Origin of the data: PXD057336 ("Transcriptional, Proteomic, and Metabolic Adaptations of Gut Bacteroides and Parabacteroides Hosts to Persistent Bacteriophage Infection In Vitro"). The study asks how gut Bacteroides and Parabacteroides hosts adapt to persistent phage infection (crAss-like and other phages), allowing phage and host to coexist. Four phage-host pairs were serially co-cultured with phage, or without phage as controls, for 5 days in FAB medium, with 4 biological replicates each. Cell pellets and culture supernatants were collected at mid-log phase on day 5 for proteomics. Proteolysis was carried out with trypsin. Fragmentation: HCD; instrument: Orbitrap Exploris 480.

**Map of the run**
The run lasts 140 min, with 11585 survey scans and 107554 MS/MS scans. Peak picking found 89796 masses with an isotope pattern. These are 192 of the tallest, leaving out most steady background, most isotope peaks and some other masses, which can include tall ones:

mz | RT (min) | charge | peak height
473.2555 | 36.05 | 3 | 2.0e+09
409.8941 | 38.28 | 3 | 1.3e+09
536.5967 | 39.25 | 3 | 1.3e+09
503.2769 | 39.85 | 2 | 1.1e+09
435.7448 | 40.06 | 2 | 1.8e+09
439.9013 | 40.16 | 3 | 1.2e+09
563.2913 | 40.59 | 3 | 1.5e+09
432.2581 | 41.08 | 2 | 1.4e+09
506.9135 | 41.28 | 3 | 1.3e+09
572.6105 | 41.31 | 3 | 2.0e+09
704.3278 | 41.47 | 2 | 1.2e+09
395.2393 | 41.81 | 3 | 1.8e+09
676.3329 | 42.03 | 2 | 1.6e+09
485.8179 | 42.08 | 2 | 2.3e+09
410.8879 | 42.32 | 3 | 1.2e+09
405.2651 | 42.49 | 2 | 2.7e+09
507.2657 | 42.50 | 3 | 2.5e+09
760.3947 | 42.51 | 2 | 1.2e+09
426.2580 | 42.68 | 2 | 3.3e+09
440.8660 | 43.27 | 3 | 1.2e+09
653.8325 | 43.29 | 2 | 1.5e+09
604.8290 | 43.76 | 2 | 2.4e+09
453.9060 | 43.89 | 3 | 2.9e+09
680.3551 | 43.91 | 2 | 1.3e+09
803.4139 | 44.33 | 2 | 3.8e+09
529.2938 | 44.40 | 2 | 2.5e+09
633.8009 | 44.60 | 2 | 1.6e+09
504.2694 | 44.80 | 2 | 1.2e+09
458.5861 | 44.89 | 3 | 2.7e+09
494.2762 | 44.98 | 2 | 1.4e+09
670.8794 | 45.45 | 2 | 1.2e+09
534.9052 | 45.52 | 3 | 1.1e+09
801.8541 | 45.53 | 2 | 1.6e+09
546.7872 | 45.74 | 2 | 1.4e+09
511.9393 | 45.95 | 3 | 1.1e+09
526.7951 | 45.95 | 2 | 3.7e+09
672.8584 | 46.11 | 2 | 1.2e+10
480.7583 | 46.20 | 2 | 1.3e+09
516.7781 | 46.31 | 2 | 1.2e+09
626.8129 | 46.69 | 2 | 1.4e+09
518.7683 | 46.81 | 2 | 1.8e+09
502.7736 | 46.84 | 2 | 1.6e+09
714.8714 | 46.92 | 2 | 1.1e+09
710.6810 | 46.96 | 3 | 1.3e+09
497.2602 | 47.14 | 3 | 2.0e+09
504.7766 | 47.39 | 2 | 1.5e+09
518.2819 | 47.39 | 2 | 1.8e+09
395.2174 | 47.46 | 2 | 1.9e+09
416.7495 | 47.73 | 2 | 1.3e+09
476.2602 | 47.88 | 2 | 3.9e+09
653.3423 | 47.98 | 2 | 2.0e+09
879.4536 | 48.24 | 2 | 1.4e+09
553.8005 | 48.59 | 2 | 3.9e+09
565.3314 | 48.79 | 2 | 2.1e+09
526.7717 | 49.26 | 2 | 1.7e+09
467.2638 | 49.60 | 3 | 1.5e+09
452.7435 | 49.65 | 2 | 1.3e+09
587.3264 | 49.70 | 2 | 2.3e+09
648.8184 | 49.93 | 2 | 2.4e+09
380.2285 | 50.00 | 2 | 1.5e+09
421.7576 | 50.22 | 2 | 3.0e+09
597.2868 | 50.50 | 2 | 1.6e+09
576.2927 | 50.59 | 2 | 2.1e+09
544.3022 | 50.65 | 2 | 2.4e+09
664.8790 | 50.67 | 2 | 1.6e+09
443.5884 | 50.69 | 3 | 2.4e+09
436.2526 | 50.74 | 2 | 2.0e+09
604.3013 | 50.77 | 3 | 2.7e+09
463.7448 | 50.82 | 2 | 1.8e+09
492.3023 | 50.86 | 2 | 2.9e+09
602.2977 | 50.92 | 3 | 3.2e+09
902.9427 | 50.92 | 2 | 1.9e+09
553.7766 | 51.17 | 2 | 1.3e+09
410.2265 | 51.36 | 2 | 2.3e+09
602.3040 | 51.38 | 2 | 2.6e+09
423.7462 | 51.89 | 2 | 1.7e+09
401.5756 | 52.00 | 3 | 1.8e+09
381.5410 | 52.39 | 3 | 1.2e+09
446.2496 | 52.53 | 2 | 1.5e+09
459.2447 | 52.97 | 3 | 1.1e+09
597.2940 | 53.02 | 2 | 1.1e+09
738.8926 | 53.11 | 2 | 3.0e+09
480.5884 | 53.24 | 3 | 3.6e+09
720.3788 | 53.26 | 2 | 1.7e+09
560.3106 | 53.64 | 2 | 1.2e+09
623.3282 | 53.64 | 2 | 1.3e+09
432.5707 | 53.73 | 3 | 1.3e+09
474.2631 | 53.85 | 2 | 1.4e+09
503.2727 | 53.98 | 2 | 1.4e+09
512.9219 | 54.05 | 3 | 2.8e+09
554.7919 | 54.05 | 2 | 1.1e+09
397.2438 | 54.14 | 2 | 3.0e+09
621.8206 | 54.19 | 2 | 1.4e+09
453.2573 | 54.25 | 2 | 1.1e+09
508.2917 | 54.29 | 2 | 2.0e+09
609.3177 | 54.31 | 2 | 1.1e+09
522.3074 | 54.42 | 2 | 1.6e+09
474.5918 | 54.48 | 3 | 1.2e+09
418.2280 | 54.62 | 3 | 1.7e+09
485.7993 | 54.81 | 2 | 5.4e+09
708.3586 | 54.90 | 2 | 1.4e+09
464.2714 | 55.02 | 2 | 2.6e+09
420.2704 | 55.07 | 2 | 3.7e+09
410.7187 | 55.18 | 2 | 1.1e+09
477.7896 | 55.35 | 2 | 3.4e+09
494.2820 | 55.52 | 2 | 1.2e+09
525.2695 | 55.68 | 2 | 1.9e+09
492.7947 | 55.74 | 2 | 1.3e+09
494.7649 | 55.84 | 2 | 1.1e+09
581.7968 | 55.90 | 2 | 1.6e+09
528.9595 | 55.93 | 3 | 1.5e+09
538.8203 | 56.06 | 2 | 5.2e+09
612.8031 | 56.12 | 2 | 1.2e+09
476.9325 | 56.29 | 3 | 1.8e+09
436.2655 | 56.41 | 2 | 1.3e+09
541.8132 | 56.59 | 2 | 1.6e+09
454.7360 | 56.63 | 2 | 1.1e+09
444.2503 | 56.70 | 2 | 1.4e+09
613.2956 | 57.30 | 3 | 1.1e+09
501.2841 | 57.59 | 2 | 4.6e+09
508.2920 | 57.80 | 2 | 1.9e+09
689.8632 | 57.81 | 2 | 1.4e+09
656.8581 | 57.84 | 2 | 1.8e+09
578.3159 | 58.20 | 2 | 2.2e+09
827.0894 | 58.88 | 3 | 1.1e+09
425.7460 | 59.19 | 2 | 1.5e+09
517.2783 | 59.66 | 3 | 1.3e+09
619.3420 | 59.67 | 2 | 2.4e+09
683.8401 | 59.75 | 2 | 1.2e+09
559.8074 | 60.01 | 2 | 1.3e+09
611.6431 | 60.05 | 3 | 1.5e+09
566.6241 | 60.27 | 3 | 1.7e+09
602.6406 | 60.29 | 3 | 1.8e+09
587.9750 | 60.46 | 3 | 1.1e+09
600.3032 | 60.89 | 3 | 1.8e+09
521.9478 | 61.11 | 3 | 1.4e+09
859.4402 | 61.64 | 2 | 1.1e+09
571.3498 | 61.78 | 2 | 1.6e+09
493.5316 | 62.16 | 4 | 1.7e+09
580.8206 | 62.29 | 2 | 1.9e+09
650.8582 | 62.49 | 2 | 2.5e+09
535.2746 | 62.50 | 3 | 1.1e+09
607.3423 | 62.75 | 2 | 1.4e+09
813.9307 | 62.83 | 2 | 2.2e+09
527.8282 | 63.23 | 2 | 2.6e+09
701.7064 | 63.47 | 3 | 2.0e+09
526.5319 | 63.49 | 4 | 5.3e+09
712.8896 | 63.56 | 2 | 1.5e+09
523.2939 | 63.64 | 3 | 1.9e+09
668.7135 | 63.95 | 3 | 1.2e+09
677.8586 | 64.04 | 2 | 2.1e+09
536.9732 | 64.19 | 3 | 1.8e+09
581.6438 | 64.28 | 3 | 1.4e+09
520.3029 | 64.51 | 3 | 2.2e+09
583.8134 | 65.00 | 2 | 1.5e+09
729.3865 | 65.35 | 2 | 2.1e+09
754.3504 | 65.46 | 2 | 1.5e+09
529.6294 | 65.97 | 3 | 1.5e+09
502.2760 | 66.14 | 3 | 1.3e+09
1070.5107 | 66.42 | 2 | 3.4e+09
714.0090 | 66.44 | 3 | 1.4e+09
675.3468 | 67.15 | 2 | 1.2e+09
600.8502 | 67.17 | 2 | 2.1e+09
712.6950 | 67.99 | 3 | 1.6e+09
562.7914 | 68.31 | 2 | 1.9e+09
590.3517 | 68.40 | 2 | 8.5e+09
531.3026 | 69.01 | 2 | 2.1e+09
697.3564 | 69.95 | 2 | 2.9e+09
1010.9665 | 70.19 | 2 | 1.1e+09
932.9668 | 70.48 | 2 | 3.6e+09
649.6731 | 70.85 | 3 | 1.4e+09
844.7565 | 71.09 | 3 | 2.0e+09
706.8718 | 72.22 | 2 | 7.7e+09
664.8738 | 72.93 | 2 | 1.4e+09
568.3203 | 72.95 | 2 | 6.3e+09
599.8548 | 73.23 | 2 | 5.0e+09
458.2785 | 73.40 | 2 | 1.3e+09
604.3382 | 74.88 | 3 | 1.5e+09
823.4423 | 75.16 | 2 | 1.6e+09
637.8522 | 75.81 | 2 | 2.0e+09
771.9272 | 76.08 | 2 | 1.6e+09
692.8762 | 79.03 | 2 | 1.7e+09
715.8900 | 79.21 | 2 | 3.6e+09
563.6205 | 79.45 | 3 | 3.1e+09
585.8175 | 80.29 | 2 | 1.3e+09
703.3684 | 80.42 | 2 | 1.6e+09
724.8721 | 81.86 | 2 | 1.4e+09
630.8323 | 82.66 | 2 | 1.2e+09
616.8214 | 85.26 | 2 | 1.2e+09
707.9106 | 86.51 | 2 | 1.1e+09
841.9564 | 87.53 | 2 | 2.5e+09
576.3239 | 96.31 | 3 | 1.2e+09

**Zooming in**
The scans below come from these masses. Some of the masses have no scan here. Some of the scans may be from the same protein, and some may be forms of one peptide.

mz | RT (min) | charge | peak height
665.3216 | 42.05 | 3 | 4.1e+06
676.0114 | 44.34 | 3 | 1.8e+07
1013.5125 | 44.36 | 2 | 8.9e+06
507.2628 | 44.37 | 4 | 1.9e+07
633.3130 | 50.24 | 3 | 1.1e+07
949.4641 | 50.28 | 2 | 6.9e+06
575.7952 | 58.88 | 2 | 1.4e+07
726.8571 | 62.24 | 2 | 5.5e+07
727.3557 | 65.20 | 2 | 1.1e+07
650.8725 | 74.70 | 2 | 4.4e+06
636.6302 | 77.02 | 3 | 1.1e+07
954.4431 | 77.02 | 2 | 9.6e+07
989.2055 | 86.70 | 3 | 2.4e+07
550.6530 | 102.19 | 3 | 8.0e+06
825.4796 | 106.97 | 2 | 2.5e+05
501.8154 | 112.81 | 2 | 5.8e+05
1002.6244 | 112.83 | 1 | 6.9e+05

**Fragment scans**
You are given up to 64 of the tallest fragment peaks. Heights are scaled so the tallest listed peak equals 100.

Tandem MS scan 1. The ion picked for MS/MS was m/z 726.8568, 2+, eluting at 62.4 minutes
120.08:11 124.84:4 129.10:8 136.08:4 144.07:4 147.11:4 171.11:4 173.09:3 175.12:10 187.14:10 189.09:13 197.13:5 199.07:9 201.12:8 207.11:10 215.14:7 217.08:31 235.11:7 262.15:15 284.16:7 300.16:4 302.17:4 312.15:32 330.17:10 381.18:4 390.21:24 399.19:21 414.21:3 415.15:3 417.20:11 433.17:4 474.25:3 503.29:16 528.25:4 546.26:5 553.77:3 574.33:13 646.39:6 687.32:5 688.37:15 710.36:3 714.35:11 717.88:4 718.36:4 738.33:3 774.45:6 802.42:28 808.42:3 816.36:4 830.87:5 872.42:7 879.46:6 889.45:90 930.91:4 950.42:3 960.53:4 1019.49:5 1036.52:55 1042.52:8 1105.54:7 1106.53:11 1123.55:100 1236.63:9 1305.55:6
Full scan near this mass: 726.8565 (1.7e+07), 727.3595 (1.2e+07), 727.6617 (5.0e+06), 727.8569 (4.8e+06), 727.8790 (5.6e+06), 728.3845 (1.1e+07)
Suggested sequence: DTISFSNNAIQSR [99%]
From: XRE family transcriptional regulator (DWX27_16470, A0A3E4L2K6, Bacteroides intestinalis)
Marked peaks: [(175.12, "y1"), (262.15, "y2"), (390.21, "y3"), (503.29, "y4"), (574.33, "y5"), (688.37, "y6"), (802.42, "y7"), (889.45, "y8"), (1036.52, "y9"), (1123.55, "y10"), (1236.63, "y11"), (217.08, "b2"), (330.17, "b3"), (417.20, "b4"), (950.42, "b9"), (872.42, "y8-NH3"), (1019.49, "y9-NH3"), (1105.54, "y10-H2O"), (1106.53, "y10-NH3"), (553.77, "y10-NH3(2+)"), (199.07, "b2-H2O"), (312.15, "b3-H2O"), (399.19, "b4-H2O"), (546.26, "b5-H2O"), (189.09, "a2"), (302.17, "a3"), (187.14, "internal TI-CO"), (197.13, "internal TI-H2O"), (201.12, "internal IS"), (207.11, "internal SF-CO"), (215.14, "internal TI"), (235.11, "internal SF"), (120.08, "immonium F")]

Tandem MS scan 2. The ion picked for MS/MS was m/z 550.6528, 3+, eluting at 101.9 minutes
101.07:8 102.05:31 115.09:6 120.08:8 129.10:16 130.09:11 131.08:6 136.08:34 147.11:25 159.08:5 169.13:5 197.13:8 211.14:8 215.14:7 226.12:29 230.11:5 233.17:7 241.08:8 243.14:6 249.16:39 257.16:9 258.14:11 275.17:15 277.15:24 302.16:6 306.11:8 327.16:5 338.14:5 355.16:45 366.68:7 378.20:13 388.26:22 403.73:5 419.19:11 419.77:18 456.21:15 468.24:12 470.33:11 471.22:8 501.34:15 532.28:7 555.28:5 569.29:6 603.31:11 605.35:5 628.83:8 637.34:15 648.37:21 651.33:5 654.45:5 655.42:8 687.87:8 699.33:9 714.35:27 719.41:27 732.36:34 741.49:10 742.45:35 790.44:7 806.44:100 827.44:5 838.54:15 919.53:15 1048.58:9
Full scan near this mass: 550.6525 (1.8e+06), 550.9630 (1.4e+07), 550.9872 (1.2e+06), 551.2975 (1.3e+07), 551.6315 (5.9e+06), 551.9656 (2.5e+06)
Suggested sequence: IENNIDLPSLAPLIK [90%]
From: XRE family transcriptional regulator (DWX27_16470, A0A3E4L2K6, Bacteroides intestinalis)
Marked peaks: [(147.11, "y1"), (470.33, "y4"), (654.45, "y6"), (741.49, "y7"), (838.54, "y8"), (419.77, "y8(2+)"), (243.14, "b2"), (471.22, "b4"), (699.33, "b6"), (129.10, "y1-H2O"), (130.09, "y1-NH3"), (215.14, "a2"), (102.05, "immonium E")]
Apparently also in the isolation window: LYTPQEISAM(ox)ILQK (3+), giving y2 275.17, b2 277.15, b3 378.20, y3 388.26, y4 501.34, b5 603.31, y5 648.37, y6 719.41, b6 732.36, y7 806.44, y8 919.53

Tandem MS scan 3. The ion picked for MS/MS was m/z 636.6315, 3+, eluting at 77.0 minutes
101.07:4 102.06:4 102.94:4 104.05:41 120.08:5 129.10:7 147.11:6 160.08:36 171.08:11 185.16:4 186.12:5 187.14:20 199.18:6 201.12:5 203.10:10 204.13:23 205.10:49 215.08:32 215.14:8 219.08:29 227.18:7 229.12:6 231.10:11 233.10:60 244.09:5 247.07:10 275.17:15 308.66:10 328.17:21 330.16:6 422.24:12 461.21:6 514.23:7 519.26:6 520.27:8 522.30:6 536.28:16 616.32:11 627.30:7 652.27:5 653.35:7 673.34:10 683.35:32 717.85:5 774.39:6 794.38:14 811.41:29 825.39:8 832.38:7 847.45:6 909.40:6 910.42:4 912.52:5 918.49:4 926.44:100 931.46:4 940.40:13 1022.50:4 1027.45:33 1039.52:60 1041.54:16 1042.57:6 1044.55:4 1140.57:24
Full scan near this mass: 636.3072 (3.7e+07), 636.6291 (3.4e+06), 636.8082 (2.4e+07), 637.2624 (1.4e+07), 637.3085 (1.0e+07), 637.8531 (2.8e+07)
Suggested sequence: LGTFLDDQDETGPAIC(cam)R [90%]
From: XRE family transcriptional regulator (DWX27_16470, A0A3E4L2K6, Bacteroides intestinalis)
Marked peaks: [(519.26, "y4"), (616.32, "y5"), (308.66, "y5(2+)"), (673.34, "y6"), (774.39, "y7"), (101.07, "immonium Q"), (102.06, "immonium E"), (120.08, "immonium F")]
Apparently also in the isolation window: MTIDQFNFAGK (2+), giving y1 147.11, y2 204.13, b2 233.10, y3 275.17, y4 422.24, b4 461.21, y5 536.28, y6 683.35, y7 811.41, y8 926.44, y9 1039.52, y10 1140.57

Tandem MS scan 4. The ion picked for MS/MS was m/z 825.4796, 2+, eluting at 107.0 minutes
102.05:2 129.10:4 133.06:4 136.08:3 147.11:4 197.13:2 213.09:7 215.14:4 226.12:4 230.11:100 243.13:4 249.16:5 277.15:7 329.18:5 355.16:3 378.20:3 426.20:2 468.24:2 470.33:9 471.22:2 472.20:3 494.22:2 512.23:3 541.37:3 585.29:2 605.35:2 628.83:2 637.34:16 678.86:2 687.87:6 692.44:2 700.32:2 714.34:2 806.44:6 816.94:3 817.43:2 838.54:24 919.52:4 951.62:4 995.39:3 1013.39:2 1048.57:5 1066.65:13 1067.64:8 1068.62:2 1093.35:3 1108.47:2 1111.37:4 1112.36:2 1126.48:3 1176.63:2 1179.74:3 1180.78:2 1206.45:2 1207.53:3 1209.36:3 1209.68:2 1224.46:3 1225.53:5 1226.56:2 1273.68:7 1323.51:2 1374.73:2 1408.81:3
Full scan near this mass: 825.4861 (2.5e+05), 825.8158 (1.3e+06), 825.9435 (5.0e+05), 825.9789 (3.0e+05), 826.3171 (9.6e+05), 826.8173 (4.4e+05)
Same neutral mass as scan 2, in a different charge state, but 5 min later. Shared peaks include scan 2's b2, b4, y1, y4 and y8.
Suggested sequence: IENNIDLPSLAPLIK [98%]
From: XRE family transcriptional regulator (DWX27_16470, A0A3E4L2K6, Bacteroides intestinalis)
Marked peaks: [(147.11, "y1"), (470.33, "y4"), (541.37, "y5"), (838.54, "y8"), (951.62, "y9"), (1066.65, "y10"), (1179.74, "y11"), (243.13, "b2"), (471.22, "b4"), (129.10, "y1-H2O"), (215.14, "a2"), (329.18, "a3"), (102.05, "immonium E")]
Apparently also in the isolation window: LYTPQEISAM(ox)ILQK (2+), giving b2 277.15, b3 378.20, y7 806.44, y8 919.52, y9 1048.57, y10 1176.63, y11 1273.68, y12 1374.73

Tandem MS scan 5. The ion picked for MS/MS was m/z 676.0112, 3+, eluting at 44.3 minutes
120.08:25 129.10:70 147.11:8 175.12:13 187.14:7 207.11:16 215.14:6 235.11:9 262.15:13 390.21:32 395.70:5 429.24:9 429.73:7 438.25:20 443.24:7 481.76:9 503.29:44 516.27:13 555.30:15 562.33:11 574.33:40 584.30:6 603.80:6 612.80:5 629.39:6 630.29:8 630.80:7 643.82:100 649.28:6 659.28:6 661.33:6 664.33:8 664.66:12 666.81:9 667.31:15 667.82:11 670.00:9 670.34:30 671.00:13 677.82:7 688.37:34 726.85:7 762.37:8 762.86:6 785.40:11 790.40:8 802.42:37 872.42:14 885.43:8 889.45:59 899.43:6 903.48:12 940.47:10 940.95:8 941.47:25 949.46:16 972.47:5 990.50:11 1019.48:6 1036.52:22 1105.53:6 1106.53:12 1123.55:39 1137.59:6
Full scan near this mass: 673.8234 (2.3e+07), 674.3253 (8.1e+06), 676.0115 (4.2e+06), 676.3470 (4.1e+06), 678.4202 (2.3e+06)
Against scan 1, the neutral mass is about 573.31 Da heavier. Shared peaks include that scan's y2, y3, y4, y6, y7, y8, y9 and y10. Shifted by that mass: scan 1's b2 to 790.40 (b7 here), b3 to 903.48 (b8 here), b4 to 990.50 (b9 here).
Suggested sequence: KTESKDTISFSNNAIQSR [99%]
From: XRE family transcriptional regulator (DWX27_16470, A0A3E4L2K6, Bacteroides intestinalis)
Marked peaks: [(175.12, "y1"), (262.15, "y2"), (390.21, "y3"), (503.29, "y4"), (688.37, "y6"), (802.42, "y7"), (889.45, "y8"), (1036.52, "y9"), (1123.55, "y10"), (949.46, "y17(2+)"), (790.40, "b7"), (395.70, "b7(2+)"), (903.48, "b8"), (990.50, "b9"), (1137.59, "b10"), (612.80, "b11(2+)"), (726.85, "b13(2+)"), (762.37, "b14(2+)"), (785.40, "y7-NH3"), (872.42, "y8-NH3"), (1019.48, "y9-NH3"), (1105.53, "y10-H2O"), (1106.53, "y10-NH3"), (940.47, "y17-H2O(2+)"), (940.95, "y17-NH3(2+)"), (443.24, "b8-H2O(2+)"), (603.80, "b11-H2O(2+)"), (670.00, "p-H2O(3+)"), (670.34, "p-NH3(3+)"), (187.14, "internal TI-CO"), (207.11, "internal SF-CO"), (215.14, "internal TI"), (235.11, "internal SF"), (120.08, "immonium F")]

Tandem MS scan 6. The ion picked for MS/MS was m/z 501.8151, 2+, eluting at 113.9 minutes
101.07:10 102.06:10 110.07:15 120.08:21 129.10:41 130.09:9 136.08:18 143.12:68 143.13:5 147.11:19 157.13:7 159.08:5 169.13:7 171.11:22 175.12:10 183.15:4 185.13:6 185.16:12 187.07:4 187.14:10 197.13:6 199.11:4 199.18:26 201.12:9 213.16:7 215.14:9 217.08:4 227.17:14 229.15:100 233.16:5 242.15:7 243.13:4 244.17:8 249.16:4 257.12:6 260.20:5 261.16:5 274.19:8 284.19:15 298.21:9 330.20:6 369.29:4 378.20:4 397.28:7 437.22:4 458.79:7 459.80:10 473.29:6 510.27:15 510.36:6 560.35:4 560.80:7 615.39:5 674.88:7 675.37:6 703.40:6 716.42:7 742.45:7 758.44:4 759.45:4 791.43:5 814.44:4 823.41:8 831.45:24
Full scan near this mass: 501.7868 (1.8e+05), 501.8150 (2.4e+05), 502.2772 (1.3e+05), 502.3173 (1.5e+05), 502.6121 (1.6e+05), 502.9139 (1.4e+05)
Suggested sequence: ILAVIYTPI [98%]
From: XRE family transcriptional regulator (DWX27_16470, A0A3E4L2K6, Bacteroides intestinalis)
Marked peaks: [(229.15, "y2"), (330.20, "y3"), (227.17, "b2"), (298.21, "b3"), (397.28, "b4"), (510.36, "b5"), (758.44, "y7-H2O"), (199.18, "a2"), (284.19, "internal LAV"), (378.20, "internal IYT"), (136.08, "immonium Y")]

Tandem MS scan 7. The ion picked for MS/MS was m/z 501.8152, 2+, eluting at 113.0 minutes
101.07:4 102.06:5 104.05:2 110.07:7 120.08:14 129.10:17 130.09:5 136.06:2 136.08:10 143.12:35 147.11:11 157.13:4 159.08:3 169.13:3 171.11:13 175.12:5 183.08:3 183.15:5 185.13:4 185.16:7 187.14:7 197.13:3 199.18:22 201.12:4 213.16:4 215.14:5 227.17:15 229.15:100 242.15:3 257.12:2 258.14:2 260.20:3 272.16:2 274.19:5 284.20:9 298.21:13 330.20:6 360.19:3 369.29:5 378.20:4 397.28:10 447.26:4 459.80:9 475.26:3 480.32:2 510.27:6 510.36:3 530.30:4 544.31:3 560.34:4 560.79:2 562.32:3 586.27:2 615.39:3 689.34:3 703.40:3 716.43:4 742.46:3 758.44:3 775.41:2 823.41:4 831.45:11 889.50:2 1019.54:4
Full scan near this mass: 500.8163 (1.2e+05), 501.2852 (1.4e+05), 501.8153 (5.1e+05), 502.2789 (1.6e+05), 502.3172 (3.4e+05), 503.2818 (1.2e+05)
The same precursor as scan 6. The peaks in common include scan 6's b2, b3, b4, b5, y2 and y3.
Suggested sequence: ILAVIYTPI [99%]
From: XRE family transcriptional regulator (DWX27_16470, A0A3E4L2K6, Bacteroides intestinalis)
Marked peaks: [(229.15, "y2"), (330.20, "y3"), (227.17, "b2"), (298.21, "b3"), (397.28, "b4"), (510.36, "b5"), (475.26, "y4-H2O"), (758.44, "y7-H2O"), (199.18, "a2"), (369.29, "a4"), (284.20, "internal LAV"), (360.19, "internal IYT-H2O"), (378.20, "internal IYT"), (447.26, "internal AVIY"), (136.08, "immonium Y")]

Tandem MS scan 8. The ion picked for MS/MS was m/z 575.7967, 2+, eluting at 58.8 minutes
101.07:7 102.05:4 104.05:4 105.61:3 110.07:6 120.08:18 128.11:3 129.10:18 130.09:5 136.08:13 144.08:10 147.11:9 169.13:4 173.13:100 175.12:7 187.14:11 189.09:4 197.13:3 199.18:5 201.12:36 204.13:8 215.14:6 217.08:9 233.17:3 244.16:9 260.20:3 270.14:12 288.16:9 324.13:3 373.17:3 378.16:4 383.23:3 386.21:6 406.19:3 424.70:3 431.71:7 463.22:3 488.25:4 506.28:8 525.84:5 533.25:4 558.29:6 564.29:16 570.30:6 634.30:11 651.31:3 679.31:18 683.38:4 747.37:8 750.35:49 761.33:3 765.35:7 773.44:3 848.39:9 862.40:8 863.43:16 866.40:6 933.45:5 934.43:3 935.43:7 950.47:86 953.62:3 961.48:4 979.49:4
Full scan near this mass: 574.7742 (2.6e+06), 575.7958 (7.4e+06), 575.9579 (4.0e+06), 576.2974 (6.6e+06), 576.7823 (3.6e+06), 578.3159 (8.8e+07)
Suggested sequence: TVSIADFQNR [99%]
From: Lipopolysaccharide-assembly (DWX27_04325, A0A415A8F9, Bacteroides intestinalis)
Marked peaks: [(175.12, "y1"), (564.29, "y4"), (679.31, "y5"), (750.35, "y6"), (863.43, "y7"), (950.47, "y8"), (201.12, "b2"), (288.16, "b3"), (933.45, "y8-NH3"), (270.14, "b3-H2O"), (383.23, "b4-H2O"), (173.13, "a2"), (101.07, "immonium Q"), (120.08, "immonium F")]

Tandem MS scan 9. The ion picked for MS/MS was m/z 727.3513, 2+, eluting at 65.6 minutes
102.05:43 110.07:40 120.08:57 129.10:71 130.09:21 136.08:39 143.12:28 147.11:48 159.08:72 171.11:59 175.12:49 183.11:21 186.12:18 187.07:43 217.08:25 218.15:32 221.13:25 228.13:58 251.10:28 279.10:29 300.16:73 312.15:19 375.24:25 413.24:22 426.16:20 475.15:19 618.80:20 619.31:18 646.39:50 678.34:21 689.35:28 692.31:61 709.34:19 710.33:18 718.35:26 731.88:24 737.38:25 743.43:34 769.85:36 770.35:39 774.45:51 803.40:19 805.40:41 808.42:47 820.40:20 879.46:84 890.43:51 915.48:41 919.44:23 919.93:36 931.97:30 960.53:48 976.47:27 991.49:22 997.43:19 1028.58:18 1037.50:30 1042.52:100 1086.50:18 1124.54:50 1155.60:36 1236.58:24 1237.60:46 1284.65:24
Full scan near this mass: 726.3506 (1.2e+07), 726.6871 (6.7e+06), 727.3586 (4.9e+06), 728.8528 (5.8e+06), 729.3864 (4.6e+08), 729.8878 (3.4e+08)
Compared with scan 1, the neutral mass is about 0.99 Da heavier. Shared peaks include that scan's b2 and y1. Shifted by that mass: that scan's y6 to 689.35, y7 to 803.40, y8 to 890.43, y9 to 1037.50, y10 to 1124.54.
Suggested sequence: DTISFSNN(deam)AIQSR [70%]; or DTISFSNNAIQ(deam)SR [15%]
Too few site-determining ions to place the modification firmly.
From: XRE family transcriptional regulator (DWX27_16470, A0A3E4L2K6, Bacteroides intestinalis)
Marked peaks under the best match: [(175.12, "y1"), (689.35, "y6"), (803.40, "y7"), (890.43, "y8"), (1037.50, "y9"), (1124.54, "y10"), (1237.60, "y11"), (619.31, "y11(2+)"), (217.08, "b2"), (312.15, "b3-H2O"), (718.35, "p-H2O(2+)"), (120.08, "immonium F")]

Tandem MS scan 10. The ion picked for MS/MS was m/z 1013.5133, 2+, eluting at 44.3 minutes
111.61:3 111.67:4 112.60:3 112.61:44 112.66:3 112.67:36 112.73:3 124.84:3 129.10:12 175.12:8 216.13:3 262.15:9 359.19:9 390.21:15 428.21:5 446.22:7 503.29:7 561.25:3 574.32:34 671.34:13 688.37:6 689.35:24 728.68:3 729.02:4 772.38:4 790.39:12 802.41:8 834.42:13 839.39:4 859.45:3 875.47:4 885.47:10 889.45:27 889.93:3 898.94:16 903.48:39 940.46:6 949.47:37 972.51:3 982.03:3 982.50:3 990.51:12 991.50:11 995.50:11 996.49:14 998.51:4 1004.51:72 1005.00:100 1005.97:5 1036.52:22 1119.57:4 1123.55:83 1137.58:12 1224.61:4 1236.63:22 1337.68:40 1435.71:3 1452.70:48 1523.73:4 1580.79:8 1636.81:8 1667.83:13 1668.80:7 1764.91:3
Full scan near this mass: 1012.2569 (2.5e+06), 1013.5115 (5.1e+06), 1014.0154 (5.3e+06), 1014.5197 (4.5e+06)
Same neutral mass as scan 5, in a different charge state and at about the same time. Shared peaks include that scan's y3, y4, y6, y7, y8, y9, y10 and y17(2+).
Suggested sequence: KTESKDTISFSNNAIQSR [99%]
From: XRE family transcriptional regulator (DWX27_16470, A0A3E4L2K6, Bacteroides intestinalis)
Marked peaks: [(175.12, "y1"), (262.15, "y2"), (390.21, "y3"), (503.29, "y4"), (688.37, "y6"), (802.41, "y7"), (889.45, "y8"), (1036.52, "y9"), (1123.55, "y10"), (1236.63, "y11"), (1337.68, "y12"), (1580.79, "y14"), (1667.83, "y15"), (834.42, "y15(2+)"), (898.94, "y16(2+)"), (949.47, "y17(2+)"), (359.19, "b3"), (446.22, "b4"), (574.32, "b5"), (689.35, "b6"), (790.39, "b7"), (903.48, "b8"), (990.51, "b9"), (1137.58, "b10"), (1224.61, "b11"), (1452.70, "b13"), (1523.73, "b14"), (1636.81, "b15"), (889.93, "y16-H2O(2+)"), (940.46, "y17-H2O(2+)"), (428.21, "b4-H2O"), (671.34, "b6-H2O"), (772.38, "b7-H2O"), (885.47, "b8-H2O"), (972.51, "b9-H2O"), (1119.57, "b10-H2O"), (1004.51, "p-H2O(2+)"), (1005.00, "p-NH3(2+)"), (216.13, "internal SK")]

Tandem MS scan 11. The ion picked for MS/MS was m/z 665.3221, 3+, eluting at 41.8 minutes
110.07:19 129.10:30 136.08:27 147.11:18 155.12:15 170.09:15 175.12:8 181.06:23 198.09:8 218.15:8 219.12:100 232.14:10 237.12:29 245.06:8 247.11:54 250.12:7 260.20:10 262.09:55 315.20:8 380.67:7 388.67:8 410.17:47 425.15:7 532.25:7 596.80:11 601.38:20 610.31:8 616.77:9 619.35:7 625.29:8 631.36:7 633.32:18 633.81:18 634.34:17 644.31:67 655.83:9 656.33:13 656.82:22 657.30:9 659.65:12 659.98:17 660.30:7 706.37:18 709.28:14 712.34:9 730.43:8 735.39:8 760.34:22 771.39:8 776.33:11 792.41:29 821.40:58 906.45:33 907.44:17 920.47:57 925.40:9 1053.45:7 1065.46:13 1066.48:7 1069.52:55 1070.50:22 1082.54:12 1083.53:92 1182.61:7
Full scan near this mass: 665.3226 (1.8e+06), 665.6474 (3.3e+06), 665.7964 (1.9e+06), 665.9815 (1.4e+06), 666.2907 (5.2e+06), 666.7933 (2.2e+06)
Suggested sequence: unidentified
Seems to contain ions of: NM(ox)YNGTSGTELK (2+), giving y1 147.11, y2 260.20, b2 262.09, y6 634.34, y7 735.39, y8 792.41, y9 906.45, y10 1069.52

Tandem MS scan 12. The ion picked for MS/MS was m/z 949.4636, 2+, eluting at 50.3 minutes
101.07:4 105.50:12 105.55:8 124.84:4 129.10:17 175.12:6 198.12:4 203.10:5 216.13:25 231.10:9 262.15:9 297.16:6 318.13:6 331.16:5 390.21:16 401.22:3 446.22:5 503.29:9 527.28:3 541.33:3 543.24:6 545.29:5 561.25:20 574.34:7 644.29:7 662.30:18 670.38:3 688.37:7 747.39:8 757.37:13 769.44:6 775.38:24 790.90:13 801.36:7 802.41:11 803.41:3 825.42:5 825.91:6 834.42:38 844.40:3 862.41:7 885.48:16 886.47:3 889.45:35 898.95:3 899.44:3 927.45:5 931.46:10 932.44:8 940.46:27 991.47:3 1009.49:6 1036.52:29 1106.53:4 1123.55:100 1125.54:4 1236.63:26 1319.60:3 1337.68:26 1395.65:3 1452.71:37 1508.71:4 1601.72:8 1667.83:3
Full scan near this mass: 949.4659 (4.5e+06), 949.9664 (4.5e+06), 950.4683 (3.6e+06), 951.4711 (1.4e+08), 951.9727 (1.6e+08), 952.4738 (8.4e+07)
Against scan 5, this peptide measures about 128.10 Da lighter. The peaks in common include that scan's y2, y3, y4, y6, y7, y8, y9 and y10. Shifted by that mass: that scan's b7 to 662.30 (b6 here), b8 to 775.38 (b7 here), b9 to 862.41 (b8 here), b10 to 1009.49 (b9 here).
Suggested sequence: TESKDTISFSNNAIQSR [99%]
From: XRE family transcriptional regulator (DWX27_16470, A0A3E4L2K6, Bacteroides intestinalis)
Marked peaks: [(175.12, "y1"), (262.15, "y2"), (390.21, "y3"), (503.29, "y4"), (574.34, "y5"), (688.37, "y6"), (802.41, "y7"), (889.45, "y8"), (1036.52, "y9"), (1123.55, "y10"), (1236.63, "y11"), (1337.68, "y12"), (1452.71, "y13"), (790.90, "y14(2+)"), (1667.83, "y15"), (834.42, "y15(2+)"), (231.10, "b2"), (318.13, "b3"), (446.22, "b4"), (561.25, "b5"), (662.30, "b6"), (775.38, "b7"), (862.41, "b8"), (1009.49, "b9"), (1395.65, "b13"), (1508.71, "b14"), (1106.53, "y10-NH3"), (825.42, "y15-H2O(2+)"), (825.91, "y15-NH3(2+)"), (543.24, "b5-H2O"), (644.29, "b6-H2O"), (757.37, "b7-H2O"), (844.40, "b8-H2O"), (991.47, "b9-H2O"), (203.10, "a2"), (747.39, "a7"), (940.46, "p-H2O(2+)"), (198.12, "internal SK-H2O"), (216.13, "internal SK"), (331.16, "internal SKD"), (101.07, "immonium Q")]

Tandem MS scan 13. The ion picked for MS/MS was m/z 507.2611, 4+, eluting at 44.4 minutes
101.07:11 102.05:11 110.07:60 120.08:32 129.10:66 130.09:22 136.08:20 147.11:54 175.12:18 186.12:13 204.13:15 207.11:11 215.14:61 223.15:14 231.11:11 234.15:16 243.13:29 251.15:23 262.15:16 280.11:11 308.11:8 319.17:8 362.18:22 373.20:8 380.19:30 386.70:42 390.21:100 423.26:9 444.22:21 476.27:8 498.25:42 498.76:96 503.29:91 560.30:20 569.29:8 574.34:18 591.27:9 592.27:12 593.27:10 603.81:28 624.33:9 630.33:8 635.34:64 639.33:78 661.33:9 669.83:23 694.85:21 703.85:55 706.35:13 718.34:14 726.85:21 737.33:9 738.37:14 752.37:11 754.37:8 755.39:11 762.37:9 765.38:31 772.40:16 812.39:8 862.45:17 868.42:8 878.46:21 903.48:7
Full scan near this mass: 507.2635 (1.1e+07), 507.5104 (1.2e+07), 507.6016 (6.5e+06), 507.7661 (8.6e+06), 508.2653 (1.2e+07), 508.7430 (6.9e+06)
The same neutral mass as scan 10, in a different charge state and at about the same time. The peaks in common include that scan's b8, y1, y2, y3 and y4.
Suggested sequence: KTESKDTISFSNNAIQSR [90%]
From: XRE family transcriptional regulator (DWX27_16470, A0A3E4L2K6, Bacteroides intestinalis)
Marked peaks: [(175.12, "y1"), (262.15, "y2"), (390.21, "y3"), (503.29, "y4"), (574.34, "y5"), (903.48, "b8"), (569.29, "b10(2+)"), (669.83, "b12(2+)"), (726.85, "b13(2+)"), (762.37, "b14(2+)"), (661.33, "b12-NH3(2+)"), (718.34, "b13-NH3(2+)"), (101.07, "immonium Q"), (102.05, "immonium E"), (120.08, "immonium F")]
Apparently also in the isolation window: ELHPDYLK (2+), giving y1 147.11, b2 243.13, b3 380.19, y3 423.26, b5 592.27, y5 635.34, y6 772.40, b7 868.42

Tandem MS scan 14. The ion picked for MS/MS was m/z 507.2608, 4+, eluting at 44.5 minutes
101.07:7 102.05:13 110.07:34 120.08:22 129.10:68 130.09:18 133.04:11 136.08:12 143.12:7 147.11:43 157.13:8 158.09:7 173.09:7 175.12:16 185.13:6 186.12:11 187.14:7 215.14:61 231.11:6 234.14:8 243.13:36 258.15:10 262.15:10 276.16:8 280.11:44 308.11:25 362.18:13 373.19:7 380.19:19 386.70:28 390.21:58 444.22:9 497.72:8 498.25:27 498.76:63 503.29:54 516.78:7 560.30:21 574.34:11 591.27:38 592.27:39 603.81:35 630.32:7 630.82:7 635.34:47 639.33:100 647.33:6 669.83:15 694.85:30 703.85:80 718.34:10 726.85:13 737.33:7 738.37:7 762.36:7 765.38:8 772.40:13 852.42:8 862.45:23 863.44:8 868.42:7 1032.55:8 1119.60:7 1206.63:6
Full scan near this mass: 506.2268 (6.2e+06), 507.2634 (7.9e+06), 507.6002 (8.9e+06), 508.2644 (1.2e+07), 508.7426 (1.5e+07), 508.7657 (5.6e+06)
Same precursor as scan 13 and at about the same time. Shared peaks include that scan's b12(2+), b13(2+), b14(2+), y1, y2, y3 and y4.
Suggested sequence: KTESKDTISFSNNAIQSR [90%]
From: XRE family transcriptional regulator (DWX27_16470, A0A3E4L2K6, Bacteroides intestinalis)
Marked peaks: [(175.12, "y1"), (262.15, "y2"), (390.21, "y3"), (503.29, "y4"), (669.83, "b12(2+)"), (726.85, "b13(2+)"), (762.36, "b14(2+)"), (158.09, "y1-NH3"), (718.34, "b13-NH3(2+)"), (101.07, "immonium Q"), (102.05, "immonium E"), (120.08, "immonium F")]
Apparently also in the isolation window: ELHPDYLK (2+), giving y1 147.11, b2 243.13, b3 380.19, b5 592.27, y5 635.34, y6 772.40, b7 868.42

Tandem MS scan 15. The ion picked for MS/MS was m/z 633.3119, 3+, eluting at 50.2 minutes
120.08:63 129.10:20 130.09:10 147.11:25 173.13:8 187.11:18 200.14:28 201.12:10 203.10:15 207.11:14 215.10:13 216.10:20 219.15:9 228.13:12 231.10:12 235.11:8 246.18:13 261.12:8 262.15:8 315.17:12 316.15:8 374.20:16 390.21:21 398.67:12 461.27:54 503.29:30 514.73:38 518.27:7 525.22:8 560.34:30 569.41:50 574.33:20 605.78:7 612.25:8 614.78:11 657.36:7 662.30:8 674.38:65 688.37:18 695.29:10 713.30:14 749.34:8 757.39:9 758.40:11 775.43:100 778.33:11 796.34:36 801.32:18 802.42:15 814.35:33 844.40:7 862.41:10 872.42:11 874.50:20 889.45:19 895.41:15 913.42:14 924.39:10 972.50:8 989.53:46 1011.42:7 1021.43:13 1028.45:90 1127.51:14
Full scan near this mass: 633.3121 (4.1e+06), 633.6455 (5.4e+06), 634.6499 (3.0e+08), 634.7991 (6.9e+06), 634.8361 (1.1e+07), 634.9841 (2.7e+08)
Same neutral mass as scan 12, in a different charge state and at about the same time. Recurring here: scan 12's b8, y2, y3, y4, y5, y6, y7 and y8.
Suggested sequence: TESKDTISFSNNAIQSR [99%]
From: XRE family transcriptional regulator (DWX27_16470, A0A3E4L2K6, Bacteroides intestinalis)
Marked peaks: [(262.15, "y2"), (390.21, "y3"), (503.29, "y4"), (574.33, "y5"), (688.37, "y6"), (802.42, "y7"), (889.45, "y8"), (231.10, "b2"), (662.30, "b6"), (862.41, "b8"), (605.78, "b11(2+)"), (872.42, "y8-NH3"), (215.10, "b4-NH3(2+)"), (844.40, "b8-H2O"), (203.10, "a2"), (120.08, "immonium F")]

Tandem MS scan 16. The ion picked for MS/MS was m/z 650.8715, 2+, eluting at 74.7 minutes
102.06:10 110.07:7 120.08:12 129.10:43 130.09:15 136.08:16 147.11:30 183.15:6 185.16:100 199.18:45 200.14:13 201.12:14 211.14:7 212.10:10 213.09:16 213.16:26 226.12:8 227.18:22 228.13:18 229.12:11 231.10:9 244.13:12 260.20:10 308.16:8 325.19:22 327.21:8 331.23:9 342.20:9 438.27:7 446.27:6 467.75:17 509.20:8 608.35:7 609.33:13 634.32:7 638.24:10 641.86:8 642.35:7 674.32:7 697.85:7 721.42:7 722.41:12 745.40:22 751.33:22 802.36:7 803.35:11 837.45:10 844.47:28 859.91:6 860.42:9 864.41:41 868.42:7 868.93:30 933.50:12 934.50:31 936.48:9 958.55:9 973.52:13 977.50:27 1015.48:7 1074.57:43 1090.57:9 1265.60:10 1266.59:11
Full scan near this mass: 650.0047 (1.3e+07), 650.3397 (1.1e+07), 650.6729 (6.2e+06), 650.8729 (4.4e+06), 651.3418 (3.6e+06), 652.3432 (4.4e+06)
Suggested sequence: LLTEVQDELIK [99%]
From: Lipopolysaccharide-assembly (DWX27_04325, A0A415A8F9, Bacteroides intestinalis)
Marked peaks: [(147.11, "y1"), (260.20, "y2"), (745.40, "y6"), (844.47, "y7"), (973.52, "y8"), (1074.57, "y9"), (227.18, "b2"), (129.10, "y1-H2O"), (130.09, "y1-NH3"), (199.18, "a2"), (641.86, "p-H2O(2+)"), (642.35, "p-NH3(2+)"), (102.06, "immonium E")]
Apparently also in the isolation window: NPLIILESC(cam)DK (2+), giving b2 212.10, b3 325.19, b4 438.27, y4 509.20, y5 638.24, y6 751.33, y7 864.41, y8 977.50, y9 1090.57

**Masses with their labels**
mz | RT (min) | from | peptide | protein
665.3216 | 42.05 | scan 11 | unassigned | -
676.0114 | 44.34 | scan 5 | KTESKDTISFSNNAIQSR | XRE family transcriptional regulator (A0A3E4L2K6)
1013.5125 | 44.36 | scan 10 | KTESKDTISFSNNAIQSR | XRE family transcriptional regulator (A0A3E4L2K6)
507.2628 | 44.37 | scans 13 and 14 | KTESKDTISFSNNAIQSR | XRE family transcriptional regulator (A0A3E4L2K6)
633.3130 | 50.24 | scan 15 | TESKDTISFSNNAIQSR | XRE family transcriptional regulator (A0A3E4L2K6)
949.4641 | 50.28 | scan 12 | TESKDTISFSNNAIQSR | XRE family transcriptional regulator (A0A3E4L2K6)
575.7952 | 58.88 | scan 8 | TVSIADFQNR | Lipopolysaccharide-assembly (A0A415A8F9)
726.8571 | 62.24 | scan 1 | DTISFSNNAIQSR | XRE family transcriptional regulator (A0A3E4L2K6)
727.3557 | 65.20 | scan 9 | DTISFSNN(deam)AIQSR (site uncertain) | XRE family transcriptional regulator (A0A3E4L2K6)
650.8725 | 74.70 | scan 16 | LLTEVQDELIK | Lipopolysaccharide-assembly (A0A415A8F9)
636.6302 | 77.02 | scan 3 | LGTFLDDQDETGPAIC(cam)R | XRE family transcriptional regulator (A0A3E4L2K6)
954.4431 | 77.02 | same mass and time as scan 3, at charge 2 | LGTFLDDQDETGPAIC(cam)R | XRE family transcriptional regulator (A0A3E4L2K6)
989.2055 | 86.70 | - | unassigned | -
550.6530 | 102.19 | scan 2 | IENNIDLPSLAPLIK | XRE family transcriptional regulator (A0A3E4L2K6)
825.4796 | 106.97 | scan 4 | IENNIDLPSLAPLIK | XRE family transcriptional regulator (A0A3E4L2K6)
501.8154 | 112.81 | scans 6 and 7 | ILAVIYTPI | XRE family transcriptional regulator (A0A3E4L2K6)
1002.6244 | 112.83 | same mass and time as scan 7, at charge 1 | ILAVIYTPI | XRE family transcriptional regulator (A0A3E4L2K6)

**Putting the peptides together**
- Scans 1, 2, 3, 4, 5, 6, 7, 9, 10, 12, 13, 14 and 15: 6 peptides of XRE family transcriptional regulator (DWX27_16470, A0A3E4L2K6, Bacteroides intestinalis). These scans cover residues 39-53, 62-96 and 183-191 of its 191 residues.
- Scans 8 and 16: 2 peptides of Lipopolysaccharide-assembly (DWX27_04325, A0A415A8F9, Bacteroides intestinalis). These scans cover residues 42-51 and 147-157 of its 175 residues.